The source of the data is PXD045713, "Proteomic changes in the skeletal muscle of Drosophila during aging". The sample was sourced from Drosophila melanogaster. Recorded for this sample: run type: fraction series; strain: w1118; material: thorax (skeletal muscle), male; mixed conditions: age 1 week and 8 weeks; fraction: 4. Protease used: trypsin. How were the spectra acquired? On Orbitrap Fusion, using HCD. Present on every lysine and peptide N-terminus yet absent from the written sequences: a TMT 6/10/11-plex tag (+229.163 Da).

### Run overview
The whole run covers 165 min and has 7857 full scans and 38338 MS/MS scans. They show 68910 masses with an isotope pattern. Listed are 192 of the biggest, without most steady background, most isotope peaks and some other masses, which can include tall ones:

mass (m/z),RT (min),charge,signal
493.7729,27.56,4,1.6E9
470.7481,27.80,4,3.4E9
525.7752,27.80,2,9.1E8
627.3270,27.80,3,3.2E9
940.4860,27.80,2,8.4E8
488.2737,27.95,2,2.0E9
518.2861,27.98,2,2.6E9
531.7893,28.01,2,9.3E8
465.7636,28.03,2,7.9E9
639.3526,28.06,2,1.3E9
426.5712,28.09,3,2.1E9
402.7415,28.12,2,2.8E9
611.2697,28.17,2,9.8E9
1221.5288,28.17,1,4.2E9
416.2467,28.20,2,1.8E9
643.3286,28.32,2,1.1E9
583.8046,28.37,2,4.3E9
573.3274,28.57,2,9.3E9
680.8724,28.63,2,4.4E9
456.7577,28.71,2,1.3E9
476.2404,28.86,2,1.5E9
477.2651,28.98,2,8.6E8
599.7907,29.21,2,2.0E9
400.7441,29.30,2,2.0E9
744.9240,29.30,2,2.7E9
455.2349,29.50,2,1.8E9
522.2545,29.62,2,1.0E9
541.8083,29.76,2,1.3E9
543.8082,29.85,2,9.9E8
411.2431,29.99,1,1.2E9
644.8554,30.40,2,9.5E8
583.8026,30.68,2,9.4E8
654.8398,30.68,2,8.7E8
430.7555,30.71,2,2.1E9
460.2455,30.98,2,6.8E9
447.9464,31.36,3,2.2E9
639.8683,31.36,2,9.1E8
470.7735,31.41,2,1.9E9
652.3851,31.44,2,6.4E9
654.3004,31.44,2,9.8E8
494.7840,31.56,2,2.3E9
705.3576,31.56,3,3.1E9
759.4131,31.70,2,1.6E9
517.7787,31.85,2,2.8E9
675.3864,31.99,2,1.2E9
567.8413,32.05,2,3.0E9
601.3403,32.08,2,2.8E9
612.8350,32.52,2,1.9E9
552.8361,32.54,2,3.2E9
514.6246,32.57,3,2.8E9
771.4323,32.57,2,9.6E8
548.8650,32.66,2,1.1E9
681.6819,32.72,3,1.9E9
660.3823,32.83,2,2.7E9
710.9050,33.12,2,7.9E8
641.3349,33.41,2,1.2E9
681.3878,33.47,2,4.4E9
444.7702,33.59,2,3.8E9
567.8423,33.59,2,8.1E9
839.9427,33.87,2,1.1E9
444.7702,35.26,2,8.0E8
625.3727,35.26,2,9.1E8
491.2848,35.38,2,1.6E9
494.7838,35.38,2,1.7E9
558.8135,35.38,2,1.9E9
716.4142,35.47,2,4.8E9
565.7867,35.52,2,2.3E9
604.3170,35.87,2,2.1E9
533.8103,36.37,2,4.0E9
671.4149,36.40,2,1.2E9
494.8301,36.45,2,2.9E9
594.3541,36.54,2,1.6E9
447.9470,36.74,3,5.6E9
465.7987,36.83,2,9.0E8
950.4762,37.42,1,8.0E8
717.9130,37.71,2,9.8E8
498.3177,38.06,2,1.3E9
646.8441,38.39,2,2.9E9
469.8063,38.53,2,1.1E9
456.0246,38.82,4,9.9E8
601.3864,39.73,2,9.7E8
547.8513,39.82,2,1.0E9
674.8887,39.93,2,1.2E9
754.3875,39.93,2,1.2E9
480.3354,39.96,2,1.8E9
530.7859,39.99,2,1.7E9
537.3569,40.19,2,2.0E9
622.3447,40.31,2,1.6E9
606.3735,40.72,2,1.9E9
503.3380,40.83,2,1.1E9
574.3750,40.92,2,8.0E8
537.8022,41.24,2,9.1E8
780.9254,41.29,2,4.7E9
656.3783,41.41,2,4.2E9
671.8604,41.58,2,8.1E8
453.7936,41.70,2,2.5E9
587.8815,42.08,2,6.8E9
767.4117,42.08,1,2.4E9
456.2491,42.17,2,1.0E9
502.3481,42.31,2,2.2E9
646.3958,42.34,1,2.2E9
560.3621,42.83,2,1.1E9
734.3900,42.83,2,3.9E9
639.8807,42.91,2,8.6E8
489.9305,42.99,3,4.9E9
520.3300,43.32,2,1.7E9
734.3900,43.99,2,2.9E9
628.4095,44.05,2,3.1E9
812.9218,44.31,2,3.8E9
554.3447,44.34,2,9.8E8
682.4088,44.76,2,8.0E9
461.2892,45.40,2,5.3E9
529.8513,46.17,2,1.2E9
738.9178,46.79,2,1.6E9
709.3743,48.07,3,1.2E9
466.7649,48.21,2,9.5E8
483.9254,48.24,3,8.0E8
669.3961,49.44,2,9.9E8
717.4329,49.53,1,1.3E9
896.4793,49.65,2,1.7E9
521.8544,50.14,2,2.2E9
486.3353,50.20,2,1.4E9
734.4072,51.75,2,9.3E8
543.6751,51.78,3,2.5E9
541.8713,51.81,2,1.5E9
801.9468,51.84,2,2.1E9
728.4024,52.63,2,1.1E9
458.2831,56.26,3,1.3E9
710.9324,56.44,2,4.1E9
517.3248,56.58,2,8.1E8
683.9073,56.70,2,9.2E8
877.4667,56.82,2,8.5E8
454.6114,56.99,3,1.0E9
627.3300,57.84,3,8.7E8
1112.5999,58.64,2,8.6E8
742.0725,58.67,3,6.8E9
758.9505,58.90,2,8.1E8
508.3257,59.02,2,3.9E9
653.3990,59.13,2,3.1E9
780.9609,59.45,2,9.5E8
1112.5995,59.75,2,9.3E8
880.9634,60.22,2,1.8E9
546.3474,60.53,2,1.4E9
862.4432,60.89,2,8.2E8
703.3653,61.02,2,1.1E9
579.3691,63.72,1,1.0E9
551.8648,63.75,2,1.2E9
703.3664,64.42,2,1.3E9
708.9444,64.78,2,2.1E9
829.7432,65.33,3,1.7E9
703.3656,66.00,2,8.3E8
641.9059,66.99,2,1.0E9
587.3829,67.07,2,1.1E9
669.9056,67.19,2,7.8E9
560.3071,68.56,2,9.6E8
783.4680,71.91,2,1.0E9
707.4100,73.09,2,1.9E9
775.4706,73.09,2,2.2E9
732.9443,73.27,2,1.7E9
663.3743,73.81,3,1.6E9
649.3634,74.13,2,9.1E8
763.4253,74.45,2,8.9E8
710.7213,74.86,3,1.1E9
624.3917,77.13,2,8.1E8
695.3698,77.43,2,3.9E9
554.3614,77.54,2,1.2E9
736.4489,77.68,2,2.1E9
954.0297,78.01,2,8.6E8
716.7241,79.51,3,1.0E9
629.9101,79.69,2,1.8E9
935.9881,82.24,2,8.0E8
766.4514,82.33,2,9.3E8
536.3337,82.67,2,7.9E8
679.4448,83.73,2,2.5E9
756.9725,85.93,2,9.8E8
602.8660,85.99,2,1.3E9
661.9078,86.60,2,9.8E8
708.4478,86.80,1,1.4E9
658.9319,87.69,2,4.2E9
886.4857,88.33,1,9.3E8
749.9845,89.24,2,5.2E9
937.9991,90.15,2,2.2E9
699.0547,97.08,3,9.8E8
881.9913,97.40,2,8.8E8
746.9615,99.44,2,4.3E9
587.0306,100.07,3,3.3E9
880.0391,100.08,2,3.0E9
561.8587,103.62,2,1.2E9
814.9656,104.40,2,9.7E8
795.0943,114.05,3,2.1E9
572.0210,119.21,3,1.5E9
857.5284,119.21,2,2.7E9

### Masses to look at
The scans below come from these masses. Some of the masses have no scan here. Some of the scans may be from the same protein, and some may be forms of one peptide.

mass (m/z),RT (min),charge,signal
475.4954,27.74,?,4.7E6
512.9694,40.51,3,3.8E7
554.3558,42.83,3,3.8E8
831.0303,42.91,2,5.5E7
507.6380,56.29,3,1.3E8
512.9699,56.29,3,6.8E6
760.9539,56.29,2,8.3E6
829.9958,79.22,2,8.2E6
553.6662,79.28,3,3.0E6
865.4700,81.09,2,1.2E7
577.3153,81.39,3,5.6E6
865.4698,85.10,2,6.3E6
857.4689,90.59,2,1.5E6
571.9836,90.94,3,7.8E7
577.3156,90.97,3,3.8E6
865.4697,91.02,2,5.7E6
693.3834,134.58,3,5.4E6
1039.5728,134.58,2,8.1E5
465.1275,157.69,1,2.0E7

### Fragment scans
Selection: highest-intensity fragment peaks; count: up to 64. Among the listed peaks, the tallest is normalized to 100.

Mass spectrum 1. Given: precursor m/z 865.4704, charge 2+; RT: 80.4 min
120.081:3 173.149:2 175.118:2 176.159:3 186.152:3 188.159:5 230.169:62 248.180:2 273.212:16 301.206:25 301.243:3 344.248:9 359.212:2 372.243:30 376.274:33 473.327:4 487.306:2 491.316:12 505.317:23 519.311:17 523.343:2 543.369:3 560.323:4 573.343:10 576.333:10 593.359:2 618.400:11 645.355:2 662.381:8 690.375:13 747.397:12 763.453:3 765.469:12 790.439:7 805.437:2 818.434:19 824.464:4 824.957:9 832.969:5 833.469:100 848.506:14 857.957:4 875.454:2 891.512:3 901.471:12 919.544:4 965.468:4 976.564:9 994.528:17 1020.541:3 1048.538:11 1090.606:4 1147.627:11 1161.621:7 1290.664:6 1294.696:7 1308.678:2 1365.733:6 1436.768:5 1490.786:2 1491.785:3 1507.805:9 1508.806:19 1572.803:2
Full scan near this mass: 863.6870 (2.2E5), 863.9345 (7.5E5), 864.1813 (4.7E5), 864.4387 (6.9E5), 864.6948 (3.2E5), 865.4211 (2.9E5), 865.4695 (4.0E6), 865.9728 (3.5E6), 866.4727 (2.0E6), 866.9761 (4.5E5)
Possible identities:
- AAFGNGAM[Oxidation]FIEK (confidence 99%)
Assignments:
833.469: precursor-CH4SO²⁺
230.169: whole tag
376.274: y1
372.243: b2
301.206: b1
505.317: y2
818.434: b7
519.311: b3
273.212: a1
848.506: y5-CH4SO
690.375: b5
901.471: b8-CH4SO
491.316: a3
765.469: y4
747.397: b6
618.400: y3
1048.538: b9-CH4SO
1147.627: y9-CH4SO
576.333: b4
976.564: y7-CH4SO
344.248: a2
662.381: a5
790.439: a7
1294.696: y10-CH4SO
1161.621: b10-CH4SO
1290.664: b11-CH4SO
1365.733: y11-CH4SO
919.544: y6-CH4SO
1090.606: y8-CH4SO
965.468: b8
120.081: imm(F)
487.306: y2-H2O

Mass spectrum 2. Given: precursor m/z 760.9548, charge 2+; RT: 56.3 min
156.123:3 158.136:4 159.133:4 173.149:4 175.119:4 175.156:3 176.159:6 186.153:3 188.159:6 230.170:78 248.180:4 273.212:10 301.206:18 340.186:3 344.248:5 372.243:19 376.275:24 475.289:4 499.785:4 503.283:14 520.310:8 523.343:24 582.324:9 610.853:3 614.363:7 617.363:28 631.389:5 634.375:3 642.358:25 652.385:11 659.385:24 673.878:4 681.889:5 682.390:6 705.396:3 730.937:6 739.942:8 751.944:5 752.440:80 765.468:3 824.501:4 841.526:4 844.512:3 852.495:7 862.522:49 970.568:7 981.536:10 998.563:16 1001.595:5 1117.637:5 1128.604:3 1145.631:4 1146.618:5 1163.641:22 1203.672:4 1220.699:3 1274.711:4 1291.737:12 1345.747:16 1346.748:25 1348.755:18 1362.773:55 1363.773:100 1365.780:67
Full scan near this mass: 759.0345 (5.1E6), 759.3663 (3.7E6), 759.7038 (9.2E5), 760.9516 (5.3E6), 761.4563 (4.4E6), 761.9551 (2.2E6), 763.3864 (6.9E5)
Possible identities:
- AAMRPIEFK (confidence 99%)
Assignments:
752.440: precursor-NH3²⁺
230.170: whole tag
862.522: y5
642.358: b4-NH3
376.275: y1
523.343: y2
659.385: b4
372.243: b2
301.206: b1
998.563: b7
503.283: b3
652.385: y3
981.536: b7-NH3
273.212: a1
970.568: a7
852.495: b6-NH3
751.944: precursor-H2O²⁺
1117.637: a8
1001.595: y6-NH3
631.389: a4
344.248: a2
1145.631: b8
1203.672: y8-NH3
499.785: b7²⁺
475.289: a3
1220.699: y8
844.512: y5-H2O
1128.604: b8-NH3
765.468: y4
634.375: y3-H2O
610.853: y8²⁺
340.186: int PIE

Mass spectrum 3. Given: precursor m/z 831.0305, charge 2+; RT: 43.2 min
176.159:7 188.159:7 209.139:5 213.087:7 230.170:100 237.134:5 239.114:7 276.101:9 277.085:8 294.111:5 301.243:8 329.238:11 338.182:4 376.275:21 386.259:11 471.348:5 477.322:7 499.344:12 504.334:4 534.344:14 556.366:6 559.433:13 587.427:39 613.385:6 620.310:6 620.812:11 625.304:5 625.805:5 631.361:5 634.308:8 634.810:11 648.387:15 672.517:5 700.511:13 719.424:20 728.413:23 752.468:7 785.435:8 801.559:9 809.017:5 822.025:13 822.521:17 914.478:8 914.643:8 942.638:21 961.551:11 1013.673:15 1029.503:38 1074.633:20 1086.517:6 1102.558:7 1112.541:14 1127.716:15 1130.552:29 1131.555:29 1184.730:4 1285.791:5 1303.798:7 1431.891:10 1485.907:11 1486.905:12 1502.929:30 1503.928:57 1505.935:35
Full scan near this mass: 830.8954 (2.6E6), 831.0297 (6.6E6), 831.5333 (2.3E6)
Possible identities:
- KLEIANGTK (confidence 99%)
Assignments:
230.170: whole tag
587.427: b1
376.275: y1
942.638: b4
719.424: y5
1074.633: y8
822.521: precursor-NH3²⁺
1013.673: b5
1127.716: b6
648.387: y4
534.344: y3
700.511: b2
559.433: a1
822.025: precursor-H2O²⁺
961.551: y7
801.559: a3
914.643: a4
477.322: y2
672.517: a2
1285.791: b8
631.361: y4-NH3
1184.730: b7

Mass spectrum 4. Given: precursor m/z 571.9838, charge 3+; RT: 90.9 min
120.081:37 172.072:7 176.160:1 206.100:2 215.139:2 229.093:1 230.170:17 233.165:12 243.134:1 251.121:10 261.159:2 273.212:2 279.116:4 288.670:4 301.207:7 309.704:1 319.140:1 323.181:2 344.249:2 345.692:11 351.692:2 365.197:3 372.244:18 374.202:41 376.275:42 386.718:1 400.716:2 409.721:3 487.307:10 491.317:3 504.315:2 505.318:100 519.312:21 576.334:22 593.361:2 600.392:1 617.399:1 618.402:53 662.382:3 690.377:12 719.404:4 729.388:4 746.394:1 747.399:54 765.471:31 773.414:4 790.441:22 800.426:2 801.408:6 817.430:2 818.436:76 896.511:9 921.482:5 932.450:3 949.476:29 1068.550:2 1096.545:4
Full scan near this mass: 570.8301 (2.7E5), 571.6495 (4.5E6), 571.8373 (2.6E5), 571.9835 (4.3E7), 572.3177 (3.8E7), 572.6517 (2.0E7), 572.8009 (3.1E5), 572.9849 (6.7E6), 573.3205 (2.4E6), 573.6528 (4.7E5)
Against scan 1, this peptide measures about 16.00 Da lighter. The peaks in common include that scan's b4, b5, b6, b7, y1, y2, y3 and y4. Moved by the same mass: that scan's b8 to 949.476.
Possible identities:
- AAFGNGAMFIEK (confidence 99%)
Assignments:
505.318: y2
818.436: b7
747.399: b6
618.402: y3
376.275: y1
120.081: imm(F)
765.471: y4
949.476: b8
576.334: b4
790.441: a7
519.312: b3
372.244: b2
230.170: whole tag
233.165: int FI-CO
690.377: b5
487.307: y2-H2O
251.121: int MF-CO
896.511: y5
172.072: int GN
301.207: b1
801.408: b7-NH3
921.482: a8
719.404: a6
1096.545: b9
279.116: int MF
729.388: b6-H2O
932.450: b8-NH3
491.317: a3
662.382: a5
344.249: a2
1068.550: a9
261.159: int FI
273.212: a1
215.139: int IE-CO
800.426: b7-H2O
319.140: int FGN
229.093: int GNG
243.134: int IE
309.704: y3²⁺
600.392: y3-H2O

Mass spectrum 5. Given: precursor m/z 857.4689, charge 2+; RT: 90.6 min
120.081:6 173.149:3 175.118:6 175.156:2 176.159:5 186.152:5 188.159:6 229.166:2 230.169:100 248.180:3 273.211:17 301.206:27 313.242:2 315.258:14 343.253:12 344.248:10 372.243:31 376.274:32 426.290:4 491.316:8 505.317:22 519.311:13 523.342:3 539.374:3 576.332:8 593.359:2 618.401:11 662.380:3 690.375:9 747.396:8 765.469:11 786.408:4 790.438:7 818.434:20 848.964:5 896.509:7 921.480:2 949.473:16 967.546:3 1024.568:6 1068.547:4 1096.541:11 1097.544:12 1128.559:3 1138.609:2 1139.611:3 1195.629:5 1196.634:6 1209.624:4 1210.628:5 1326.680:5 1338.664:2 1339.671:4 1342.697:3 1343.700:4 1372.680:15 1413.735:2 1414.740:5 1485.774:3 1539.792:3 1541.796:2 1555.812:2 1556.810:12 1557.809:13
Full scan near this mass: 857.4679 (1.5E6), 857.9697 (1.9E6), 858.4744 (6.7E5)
The same neutral mass as scan 4, at another charge and at about the same time. The peaks in common include that scan's b7, b8, b9, y1, y2, y3, y4 and y5.
Possible identities:
- AAFGNGAMFIEK (confidence 99%)
Assignments:
230.169: whole tag
376.274: y1
372.243: b2
301.206: b1
505.317: y2
818.434: b7
273.211: a1
949.473: b8
519.311: b3
1097.544: b9 13C
765.469: y4
618.401: y3
1096.541: b9
344.248: a2
690.375: b5
747.396: b6
576.332: b4
491.316: a3
896.509: y5
790.438: a7
1196.634: y9 13C
120.081: imm(F)
1024.568: y7
1210.628: b10 13C
1195.629: y9
848.964: precursor-NH3²⁺
1068.547: a9
1343.700: y10 13C
1209.624: b10
662.380: a5
1342.697: y10
967.546: y6
1139.611: y8 13C
1338.664: b11
1413.735: y11
921.480: a8
1138.609: y8

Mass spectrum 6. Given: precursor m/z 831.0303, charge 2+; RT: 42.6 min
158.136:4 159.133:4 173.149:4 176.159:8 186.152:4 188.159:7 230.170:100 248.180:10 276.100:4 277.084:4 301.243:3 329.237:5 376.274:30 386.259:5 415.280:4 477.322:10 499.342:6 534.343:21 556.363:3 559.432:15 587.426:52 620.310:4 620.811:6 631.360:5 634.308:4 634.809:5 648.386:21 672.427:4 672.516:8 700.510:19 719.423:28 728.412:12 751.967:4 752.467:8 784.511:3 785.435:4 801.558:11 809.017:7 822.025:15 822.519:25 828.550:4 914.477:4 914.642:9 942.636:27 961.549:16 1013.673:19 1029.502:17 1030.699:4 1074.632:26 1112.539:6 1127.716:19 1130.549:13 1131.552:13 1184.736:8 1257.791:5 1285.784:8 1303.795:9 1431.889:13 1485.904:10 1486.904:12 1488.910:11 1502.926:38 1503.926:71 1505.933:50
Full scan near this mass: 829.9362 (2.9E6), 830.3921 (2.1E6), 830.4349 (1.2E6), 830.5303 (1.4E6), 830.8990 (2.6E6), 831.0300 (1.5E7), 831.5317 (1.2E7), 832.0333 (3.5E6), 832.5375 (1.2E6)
The same precursor as scan 3. Shared peaks include scan 3's b8, y1, y2, y3, y4, y5, y7 and y8.
Possible identities:
- KLEIANGTK (confidence 99%)
Assignments:
230.170: whole tag
587.426: b1
376.274: y1
719.423: y5
942.636: b4
1074.632: y8
822.519: precursor-NH3²⁺
534.343: y3
648.386: y4
700.510: b2
1013.673: b5
1127.716: b6
961.549: y7
822.025: precursor-H2O²⁺
559.432: a1
801.558: a3
477.322: y2
914.642: a4
1285.784: b8
1184.736: b7
672.516: a2
631.360: y4-NH3
1257.791: a8

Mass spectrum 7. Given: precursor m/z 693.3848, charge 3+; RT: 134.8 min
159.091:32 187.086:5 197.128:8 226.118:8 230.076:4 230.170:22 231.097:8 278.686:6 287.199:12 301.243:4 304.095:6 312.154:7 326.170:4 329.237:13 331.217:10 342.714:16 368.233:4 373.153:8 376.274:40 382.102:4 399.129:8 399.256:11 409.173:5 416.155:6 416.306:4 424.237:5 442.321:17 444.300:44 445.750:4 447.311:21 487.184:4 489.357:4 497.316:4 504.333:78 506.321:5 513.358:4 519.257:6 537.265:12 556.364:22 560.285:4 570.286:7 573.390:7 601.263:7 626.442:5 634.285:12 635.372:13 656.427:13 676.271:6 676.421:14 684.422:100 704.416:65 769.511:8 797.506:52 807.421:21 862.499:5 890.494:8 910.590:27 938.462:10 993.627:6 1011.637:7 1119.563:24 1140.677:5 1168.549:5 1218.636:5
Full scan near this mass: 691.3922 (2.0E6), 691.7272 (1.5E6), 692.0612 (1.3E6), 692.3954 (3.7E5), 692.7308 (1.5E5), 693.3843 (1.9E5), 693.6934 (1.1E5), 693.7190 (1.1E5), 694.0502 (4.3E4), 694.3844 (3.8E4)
Possible identities:
- VINQILTEMDGMGAK (confidence 99%)
Assignments:
684.422: b4
504.333: y3
797.506: b5
376.274: y1
910.590: b6
556.364: b3
230.170: whole tag
447.311: y2
807.421: y6
442.321: b2
635.372: y4
329.237: b1
656.427: a4
938.462: y7
231.097: int TE
769.511: a5
1011.637: b7
304.095: int MDG
993.627: b7-H2O
1168.549: y9
1140.677: b8
301.243: a1

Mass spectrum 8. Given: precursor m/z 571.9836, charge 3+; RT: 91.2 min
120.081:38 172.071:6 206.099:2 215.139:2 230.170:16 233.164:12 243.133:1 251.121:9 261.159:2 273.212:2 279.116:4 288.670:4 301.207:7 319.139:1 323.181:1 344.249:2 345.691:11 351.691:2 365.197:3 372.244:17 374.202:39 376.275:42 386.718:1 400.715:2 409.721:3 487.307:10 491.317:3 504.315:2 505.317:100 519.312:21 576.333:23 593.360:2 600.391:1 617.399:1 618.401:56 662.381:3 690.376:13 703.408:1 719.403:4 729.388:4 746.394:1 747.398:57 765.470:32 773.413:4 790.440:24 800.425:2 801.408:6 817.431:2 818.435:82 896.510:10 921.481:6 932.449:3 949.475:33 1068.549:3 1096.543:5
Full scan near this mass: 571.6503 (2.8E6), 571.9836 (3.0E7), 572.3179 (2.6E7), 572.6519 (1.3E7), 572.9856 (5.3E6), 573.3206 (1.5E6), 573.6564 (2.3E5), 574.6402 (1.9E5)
Same precursor as scan 4 and at about the same time. Shared peaks include that scan's b7, b8, b9, y1, y2, y3, y4 and y5.
Possible identities:
- AAFGNGAMFIEK (confidence 99%)
Assignments:
505.317: y2
818.435: b7
747.398: b6
618.401: y3
376.275: y1
120.081: imm(F)
949.475: b8
765.470: y4
790.440: a7
576.333: b4
519.312: b3
372.244: b2
230.170: whole tag
690.376: b5
233.164: int FI-CO
487.307: y2-H2O
896.510: y5
251.121: int MF-CO
301.207: b1
172.071: int GN
801.408: b7-NH3
921.481: a8
1096.543: b9
719.403: a6
279.116: int MF
729.388: b6-H2O
491.317: a3
932.449: b8-NH3
1068.549: a9
662.381: a5
344.249: a2
273.212: a1
261.159: int FI
800.425: b7-H2O
215.139: int IE-CO
319.139: int FGN
243.133: int IE
600.391: y3-H2O

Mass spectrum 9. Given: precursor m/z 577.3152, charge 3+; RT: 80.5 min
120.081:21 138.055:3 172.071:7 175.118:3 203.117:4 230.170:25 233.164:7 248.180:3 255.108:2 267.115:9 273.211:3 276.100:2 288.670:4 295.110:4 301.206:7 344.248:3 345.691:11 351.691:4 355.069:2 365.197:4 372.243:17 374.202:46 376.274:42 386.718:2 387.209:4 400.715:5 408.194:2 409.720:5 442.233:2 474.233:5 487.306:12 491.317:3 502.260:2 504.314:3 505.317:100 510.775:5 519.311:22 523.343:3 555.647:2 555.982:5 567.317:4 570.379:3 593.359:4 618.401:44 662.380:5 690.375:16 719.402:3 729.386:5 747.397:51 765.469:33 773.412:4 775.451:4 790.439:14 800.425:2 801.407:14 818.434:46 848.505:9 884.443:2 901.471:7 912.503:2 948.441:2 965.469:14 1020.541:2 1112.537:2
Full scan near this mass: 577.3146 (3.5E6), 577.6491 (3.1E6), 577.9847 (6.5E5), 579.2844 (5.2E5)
The same neutral mass as scan 1, in a different charge state and at about the same time. The peaks in common include scan 1's b5, b6, b7, b8, y1, y2, y3 and y4.
Possible identities:
- AAFGNGAM[Oxidation]FIEK (confidence 99%)
Assignments:
505.317: y2
747.397: b6
818.434: b7
618.401: y3
376.274: y1
765.469: y4
230.170: whole tag
519.311: b3
120.081: imm(F)
372.243: b2
690.375: b5
801.407: b7-NH3
790.439: a7
965.469: b8
487.306: y2-H2O
267.115: int M[Oxidation]F-CO
848.505: y5-CH4SO
301.206: b1
172.071: int GN
901.471: b8-CH4SO
729.386: b6-H2O
555.982: precursor-CH4SO³⁺
662.380: a5
295.110: int M[Oxidation]F
273.211: a1
491.317: a3
719.402: a6
344.248: a2
912.503: y5
1112.537: b9
948.441: b8-NH3
408.194: int M[Oxidation]FI
800.425: b7-H2O
276.100: int GAM[Oxidation]

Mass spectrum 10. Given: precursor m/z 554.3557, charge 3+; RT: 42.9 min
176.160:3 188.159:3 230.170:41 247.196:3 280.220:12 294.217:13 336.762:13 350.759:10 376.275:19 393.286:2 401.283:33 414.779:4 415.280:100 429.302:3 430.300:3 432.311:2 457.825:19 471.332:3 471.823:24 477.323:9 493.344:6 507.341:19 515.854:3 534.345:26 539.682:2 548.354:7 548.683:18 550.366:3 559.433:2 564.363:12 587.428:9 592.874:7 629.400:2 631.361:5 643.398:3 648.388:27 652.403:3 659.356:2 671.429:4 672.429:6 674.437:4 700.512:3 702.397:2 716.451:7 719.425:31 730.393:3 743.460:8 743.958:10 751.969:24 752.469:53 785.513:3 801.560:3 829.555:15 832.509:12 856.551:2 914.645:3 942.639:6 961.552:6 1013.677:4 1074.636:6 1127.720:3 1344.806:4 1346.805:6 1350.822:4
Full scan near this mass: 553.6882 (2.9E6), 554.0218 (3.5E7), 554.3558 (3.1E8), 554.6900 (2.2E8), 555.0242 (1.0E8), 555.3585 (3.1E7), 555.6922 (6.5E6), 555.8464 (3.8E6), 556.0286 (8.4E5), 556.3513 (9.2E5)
The same neutral mass as scan 6, at another charge and at about the same time. Recurring here: scan 6's b6, y1, y2, y3, y4, y5, y7 and y8.
Possible identities:
- KLEIANGTK (confidence 99%)
Assignments:
415.280: b3²⁺
230.170: whole tag
719.425: y5
648.388: y4
534.345: y3
471.823: b4²⁺
507.341: b5²⁺
376.275: y1
548.683: precursor-NH3³⁺
829.555: b3
294.217: b1²⁺
832.509: y6
564.363: b6²⁺
350.759: b2²⁺
477.323: y2
587.428: b1
592.874: b7²⁺
548.354: precursor-H2O³⁺
1074.636: y8
961.552: y7
942.639: b4
631.361: y4-NH3
1013.677: b5
700.512: b2
801.560: a3
643.398: b8²⁺
1127.720: b6
914.645: a4
702.397: y5-NH3
559.433: a1

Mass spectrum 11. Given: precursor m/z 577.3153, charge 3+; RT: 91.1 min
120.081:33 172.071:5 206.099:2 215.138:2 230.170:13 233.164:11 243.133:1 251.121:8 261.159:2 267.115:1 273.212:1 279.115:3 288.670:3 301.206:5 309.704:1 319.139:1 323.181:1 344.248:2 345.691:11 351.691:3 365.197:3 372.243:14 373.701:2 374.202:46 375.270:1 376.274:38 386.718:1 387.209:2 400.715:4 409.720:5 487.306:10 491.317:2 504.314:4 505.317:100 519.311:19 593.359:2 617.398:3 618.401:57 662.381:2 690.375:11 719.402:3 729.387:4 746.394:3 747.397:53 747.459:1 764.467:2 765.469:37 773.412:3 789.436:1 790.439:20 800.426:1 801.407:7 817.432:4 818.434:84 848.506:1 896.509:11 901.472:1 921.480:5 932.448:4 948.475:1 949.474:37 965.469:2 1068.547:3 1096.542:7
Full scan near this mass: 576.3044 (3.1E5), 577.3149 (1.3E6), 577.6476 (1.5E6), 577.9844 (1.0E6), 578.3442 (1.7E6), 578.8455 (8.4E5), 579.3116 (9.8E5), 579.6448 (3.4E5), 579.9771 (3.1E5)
The same precursor as scan 9, but 11 min later. Recurring here: scan 9's b5, b6, b7, b8, y1, y2, y3 and y4.
Possible identities:
- AAFGNGAM[Oxidation]FIEK (confidence 99%)
Assignments:
505.317: y2
818.434: b7
618.401: y3
747.397: b6
376.274: y1
765.469: y4
120.081: imm(F)
790.439: a7
519.311: b3
372.243: b2
230.170: whole tag
690.375: b5
233.164: int FI-CO
487.306: y2-H2O
801.407: b7-NH3
172.071: int GN
301.206: b1
729.387: b6-H2O
719.402: a6
662.381: a5
261.159: int FI
491.317: a3
965.469: b8
215.138: int IE-CO
344.248: a2
800.426: b7-H2O
273.212: a1
319.139: int FGN
747.459: y4-H2O
848.506: y5-CH4SO
901.472: b8-CH4SO
243.133: int IE
309.704: y3²⁺

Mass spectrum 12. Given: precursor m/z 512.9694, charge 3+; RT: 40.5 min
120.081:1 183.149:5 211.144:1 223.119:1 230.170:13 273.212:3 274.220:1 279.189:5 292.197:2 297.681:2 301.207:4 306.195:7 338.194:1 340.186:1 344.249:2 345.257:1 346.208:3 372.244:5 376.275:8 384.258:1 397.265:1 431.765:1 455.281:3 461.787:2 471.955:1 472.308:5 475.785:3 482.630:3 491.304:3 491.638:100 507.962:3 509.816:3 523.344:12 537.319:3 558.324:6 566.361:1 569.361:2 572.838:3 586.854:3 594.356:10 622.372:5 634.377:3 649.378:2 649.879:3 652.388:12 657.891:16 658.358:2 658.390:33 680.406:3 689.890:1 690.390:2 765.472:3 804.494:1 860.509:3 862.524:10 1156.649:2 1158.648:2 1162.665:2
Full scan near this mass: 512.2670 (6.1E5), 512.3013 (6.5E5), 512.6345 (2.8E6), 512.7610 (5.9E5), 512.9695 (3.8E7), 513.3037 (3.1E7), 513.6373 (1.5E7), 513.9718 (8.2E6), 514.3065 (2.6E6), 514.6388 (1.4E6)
Against scan 2, the neutral mass is about 15.99 Da heavier. Shared peaks include that scan's b1, b2, y1, y2, y3, y4 and y5.
Possible identities:
- AAM[Oxidation]RPIEFK (confidence 99%)
Assignments:
491.638: precursor-CH4SO³⁺
230.170: whole tag
523.344: y2
652.388: y3
862.524: y5
376.275: y1
372.244: b2
301.207: b1
273.212: a1
509.816: y6²⁺
455.281: b3-CH4SO
765.472: y4
634.377: y3-H2O
658.358: b4-NH3
344.249: a2
338.194: b4²⁺
431.765: y5²⁺
120.081: imm(F)
340.186: int PIE

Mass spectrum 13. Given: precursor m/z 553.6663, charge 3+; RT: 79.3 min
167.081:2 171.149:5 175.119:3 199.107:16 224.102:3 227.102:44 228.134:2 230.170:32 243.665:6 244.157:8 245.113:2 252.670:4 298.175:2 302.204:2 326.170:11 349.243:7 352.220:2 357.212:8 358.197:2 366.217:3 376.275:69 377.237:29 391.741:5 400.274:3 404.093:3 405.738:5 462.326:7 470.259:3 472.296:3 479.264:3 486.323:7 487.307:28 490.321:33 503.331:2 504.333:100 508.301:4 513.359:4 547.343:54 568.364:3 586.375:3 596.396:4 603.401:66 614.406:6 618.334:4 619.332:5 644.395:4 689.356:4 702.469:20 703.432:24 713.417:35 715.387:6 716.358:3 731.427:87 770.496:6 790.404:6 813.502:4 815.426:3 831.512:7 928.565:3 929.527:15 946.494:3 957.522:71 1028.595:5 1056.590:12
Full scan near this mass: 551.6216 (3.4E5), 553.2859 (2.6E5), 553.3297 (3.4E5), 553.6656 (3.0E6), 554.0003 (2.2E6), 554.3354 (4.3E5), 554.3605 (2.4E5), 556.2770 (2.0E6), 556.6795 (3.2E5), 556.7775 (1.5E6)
Possible identities:
- FIGPSPEVVQK (confidence 99%)
Assignments:
504.333: y2
731.427: b5
957.522: b7
376.275: y1
603.401: y3
547.343: b3
227.102: int PE
713.417: b5-H2O
490.321: b2
230.170: whole tag
377.237: b1
487.307: y2-NH3
703.432: a5
702.469: y4
199.107: int PE-CO
929.527: a7
1056.590: b8
326.170: int PEV
244.157: y2-NH3²⁺
831.512: y5
486.323: y2-H2O
349.243: a1
462.326: a2
1028.595: a8
508.301: y7²⁺
252.670: y2²⁺
813.502: y5-H2O
644.395: b4
586.375: y3-NH3
928.565: y6
228.134: int VQ
302.204: y3²⁺

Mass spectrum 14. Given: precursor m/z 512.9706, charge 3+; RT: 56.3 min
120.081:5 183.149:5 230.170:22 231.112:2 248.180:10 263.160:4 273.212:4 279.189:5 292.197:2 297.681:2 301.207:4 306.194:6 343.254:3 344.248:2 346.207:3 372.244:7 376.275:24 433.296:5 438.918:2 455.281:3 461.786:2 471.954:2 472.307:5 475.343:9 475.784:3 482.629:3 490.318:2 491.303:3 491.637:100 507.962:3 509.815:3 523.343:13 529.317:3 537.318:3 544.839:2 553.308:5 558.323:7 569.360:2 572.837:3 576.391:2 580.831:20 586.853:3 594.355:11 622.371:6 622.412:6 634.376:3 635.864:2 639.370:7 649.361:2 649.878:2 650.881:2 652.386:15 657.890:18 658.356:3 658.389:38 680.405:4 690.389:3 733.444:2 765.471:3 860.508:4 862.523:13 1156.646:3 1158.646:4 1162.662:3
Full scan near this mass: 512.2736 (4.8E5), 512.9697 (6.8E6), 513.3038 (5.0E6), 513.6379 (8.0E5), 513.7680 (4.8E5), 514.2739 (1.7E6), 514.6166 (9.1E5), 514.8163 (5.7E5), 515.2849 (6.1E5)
The same precursor as scan 12, but 16 min later. Recurring here: that scan's b1, b2, y1, y2, y3, y4, y5 and y6²⁺.
Possible identities:
- AAM[Oxidation]RPIEFK (confidence 99%)
Assignments:
491.637: precursor-CH4SO³⁺
376.275: y1
230.170: whole tag
652.386: y3
523.343: y2
862.523: y5
372.244: b2
120.081: imm(F)
301.207: b1
273.212: a1
509.815: y6²⁺
765.471: y4
455.281: b3-CH4SO
658.356: b4-NH3
634.376: y3-H2O
344.248: a2

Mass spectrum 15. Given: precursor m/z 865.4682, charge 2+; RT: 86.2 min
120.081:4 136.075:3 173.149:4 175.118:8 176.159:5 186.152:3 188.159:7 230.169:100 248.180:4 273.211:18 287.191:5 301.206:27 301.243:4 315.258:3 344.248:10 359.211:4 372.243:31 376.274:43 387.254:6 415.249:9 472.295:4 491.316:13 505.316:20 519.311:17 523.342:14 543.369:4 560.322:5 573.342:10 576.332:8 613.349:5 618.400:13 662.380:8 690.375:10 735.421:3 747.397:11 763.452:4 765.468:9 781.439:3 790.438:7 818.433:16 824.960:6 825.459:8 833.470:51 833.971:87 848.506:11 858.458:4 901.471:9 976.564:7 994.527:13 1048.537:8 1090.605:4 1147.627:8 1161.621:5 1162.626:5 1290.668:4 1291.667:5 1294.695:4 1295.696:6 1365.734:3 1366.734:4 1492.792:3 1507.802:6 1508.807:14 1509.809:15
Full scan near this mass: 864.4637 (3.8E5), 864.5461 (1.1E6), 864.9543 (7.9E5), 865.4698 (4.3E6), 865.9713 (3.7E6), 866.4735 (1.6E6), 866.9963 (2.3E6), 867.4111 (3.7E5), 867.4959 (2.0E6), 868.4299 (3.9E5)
The same neutral mass as scan 9, in a different charge state, but 6 min later. Recurring here: that scan's b3, b5, b6, b7, y1, y2, y3 and y4.
Possible identities:
- AAFGNGAM[Oxidation]FIEK (confidence 99%)
Assignments:
230.169: whole tag
833.971: precursor-CH4SO²⁺ 13C
833.470: precursor-CH4SO²⁺
376.274: y1
372.243: b2
301.206: b1
505.316: y2
273.211: a1
519.311: b3
818.433: b7
491.316: a3
618.400: y3
747.397: b6
848.506: y5-CH4SO
690.375: b5
344.248: a2
765.468: y4
901.471: b8-CH4SO
662.380: a5
576.332: b4
1048.537: b9-CH4SO
1147.627: y9-CH4SO
790.438: a7
976.564: y7-CH4SO
1295.696: y10-CH4SO 13C
1162.626: b10-CH4SO 13C
1161.621: b10-CH4SO
1291.667: b11-CH4SO 13C
1366.734: y11-CH4SO 13C
1290.668: b11-CH4SO
120.081: imm(F)
1294.695: y10-CH4SO
1090.605: y8-CH4SO
1365.734: y11-CH4SO

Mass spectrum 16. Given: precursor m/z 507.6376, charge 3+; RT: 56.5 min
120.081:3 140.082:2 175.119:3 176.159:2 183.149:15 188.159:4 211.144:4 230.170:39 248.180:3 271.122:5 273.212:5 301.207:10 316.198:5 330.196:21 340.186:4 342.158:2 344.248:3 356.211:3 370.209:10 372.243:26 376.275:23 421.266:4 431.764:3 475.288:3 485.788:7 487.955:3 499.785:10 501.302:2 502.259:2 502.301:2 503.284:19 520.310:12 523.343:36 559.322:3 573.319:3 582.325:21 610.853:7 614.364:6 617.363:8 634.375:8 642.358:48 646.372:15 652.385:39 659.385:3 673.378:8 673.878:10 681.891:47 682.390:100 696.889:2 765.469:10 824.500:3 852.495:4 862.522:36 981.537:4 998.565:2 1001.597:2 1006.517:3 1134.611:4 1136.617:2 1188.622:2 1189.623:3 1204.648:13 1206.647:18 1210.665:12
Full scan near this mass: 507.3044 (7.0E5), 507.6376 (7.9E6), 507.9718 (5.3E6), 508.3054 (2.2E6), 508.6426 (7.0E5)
The same neutral mass as scan 2, in a different charge state and at about the same time. Shared peaks include that scan's b7, b7²⁺, y1, y2, y3, y4, y5 and y8²⁺.
Possible identities:
- AAMRPIEFK (confidence 99%)
Assignments:
642.358: b4-NH3
230.170: whole tag
652.385: y3
523.343: y2
862.522: y5
372.243: b2
376.275: y1
330.196: b4²⁺
503.284: b3
183.149: int PI-CO
370.209: b5-NH3²⁺
301.207: b1
499.785: b7²⁺
765.469: y4
634.375: y3-H2O
610.853: y8²⁺
273.212: a1
852.495: b6-NH3
981.537: b7-NH3
340.186: int PIE
211.144: int PI
431.764: y5²⁺
120.081: imm(F)
475.288: a3
344.248: a2
659.385: b4
573.319: b8²⁺
1001.597: y6-NH3
501.302: y6-NH3²⁺
998.565: b7

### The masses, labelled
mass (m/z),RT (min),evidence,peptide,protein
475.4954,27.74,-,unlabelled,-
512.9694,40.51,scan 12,AAM[Oxidation]RPIEFK,TER94
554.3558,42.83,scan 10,KLEIANGTK,Pcb
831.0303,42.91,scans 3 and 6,KLEIANGTK,Pcb
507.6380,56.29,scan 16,AAMRPIEFK,TER94
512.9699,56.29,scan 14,AAM[Oxidation]RPIEFK,TER94
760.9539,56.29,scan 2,AAMRPIEFK,TER94
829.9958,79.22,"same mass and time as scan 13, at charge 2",FIGPSPEVVQK,Pcb
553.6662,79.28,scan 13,FIGPSPEVVQK,Pcb
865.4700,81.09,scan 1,AAFGNGAM[Oxidation]FIEK,Pcb
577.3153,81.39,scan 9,AAFGNGAM[Oxidation]FIEK,Pcb
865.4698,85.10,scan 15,AAFGNGAM[Oxidation]FIEK,Pcb
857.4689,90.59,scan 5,AAFGNGAMFIEK,Pcb
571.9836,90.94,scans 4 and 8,AAFGNGAMFIEK,Pcb
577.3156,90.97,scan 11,AAFGNGAM[Oxidation]FIEK,Pcb
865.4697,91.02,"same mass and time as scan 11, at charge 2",AAFGNGAM[Oxidation]FIEK,Pcb
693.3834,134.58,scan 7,VINQILTEMDGMGAK,TER94
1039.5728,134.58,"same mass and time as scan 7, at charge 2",VINQILTEMDGMGAK,TER94
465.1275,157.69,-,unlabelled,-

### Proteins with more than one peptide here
- Scans 1, 3, 4, 5, 6, 8, 9, 10, 11, 13 and 15: 3 peptides of Pyruvate carboxylase (Pcb, Q0E9E2). These scans cover residues 140-150, 228-239 and 1178-1186 of its 1197 residues.
- Scans 2, 7, 12, 14 and 16: 2 peptides of Transitional endoplasmic reticulum ATPase TER94 (TER94, Q7KN62). These scans cover residues 153-161 and 597-611 of its 801 residues.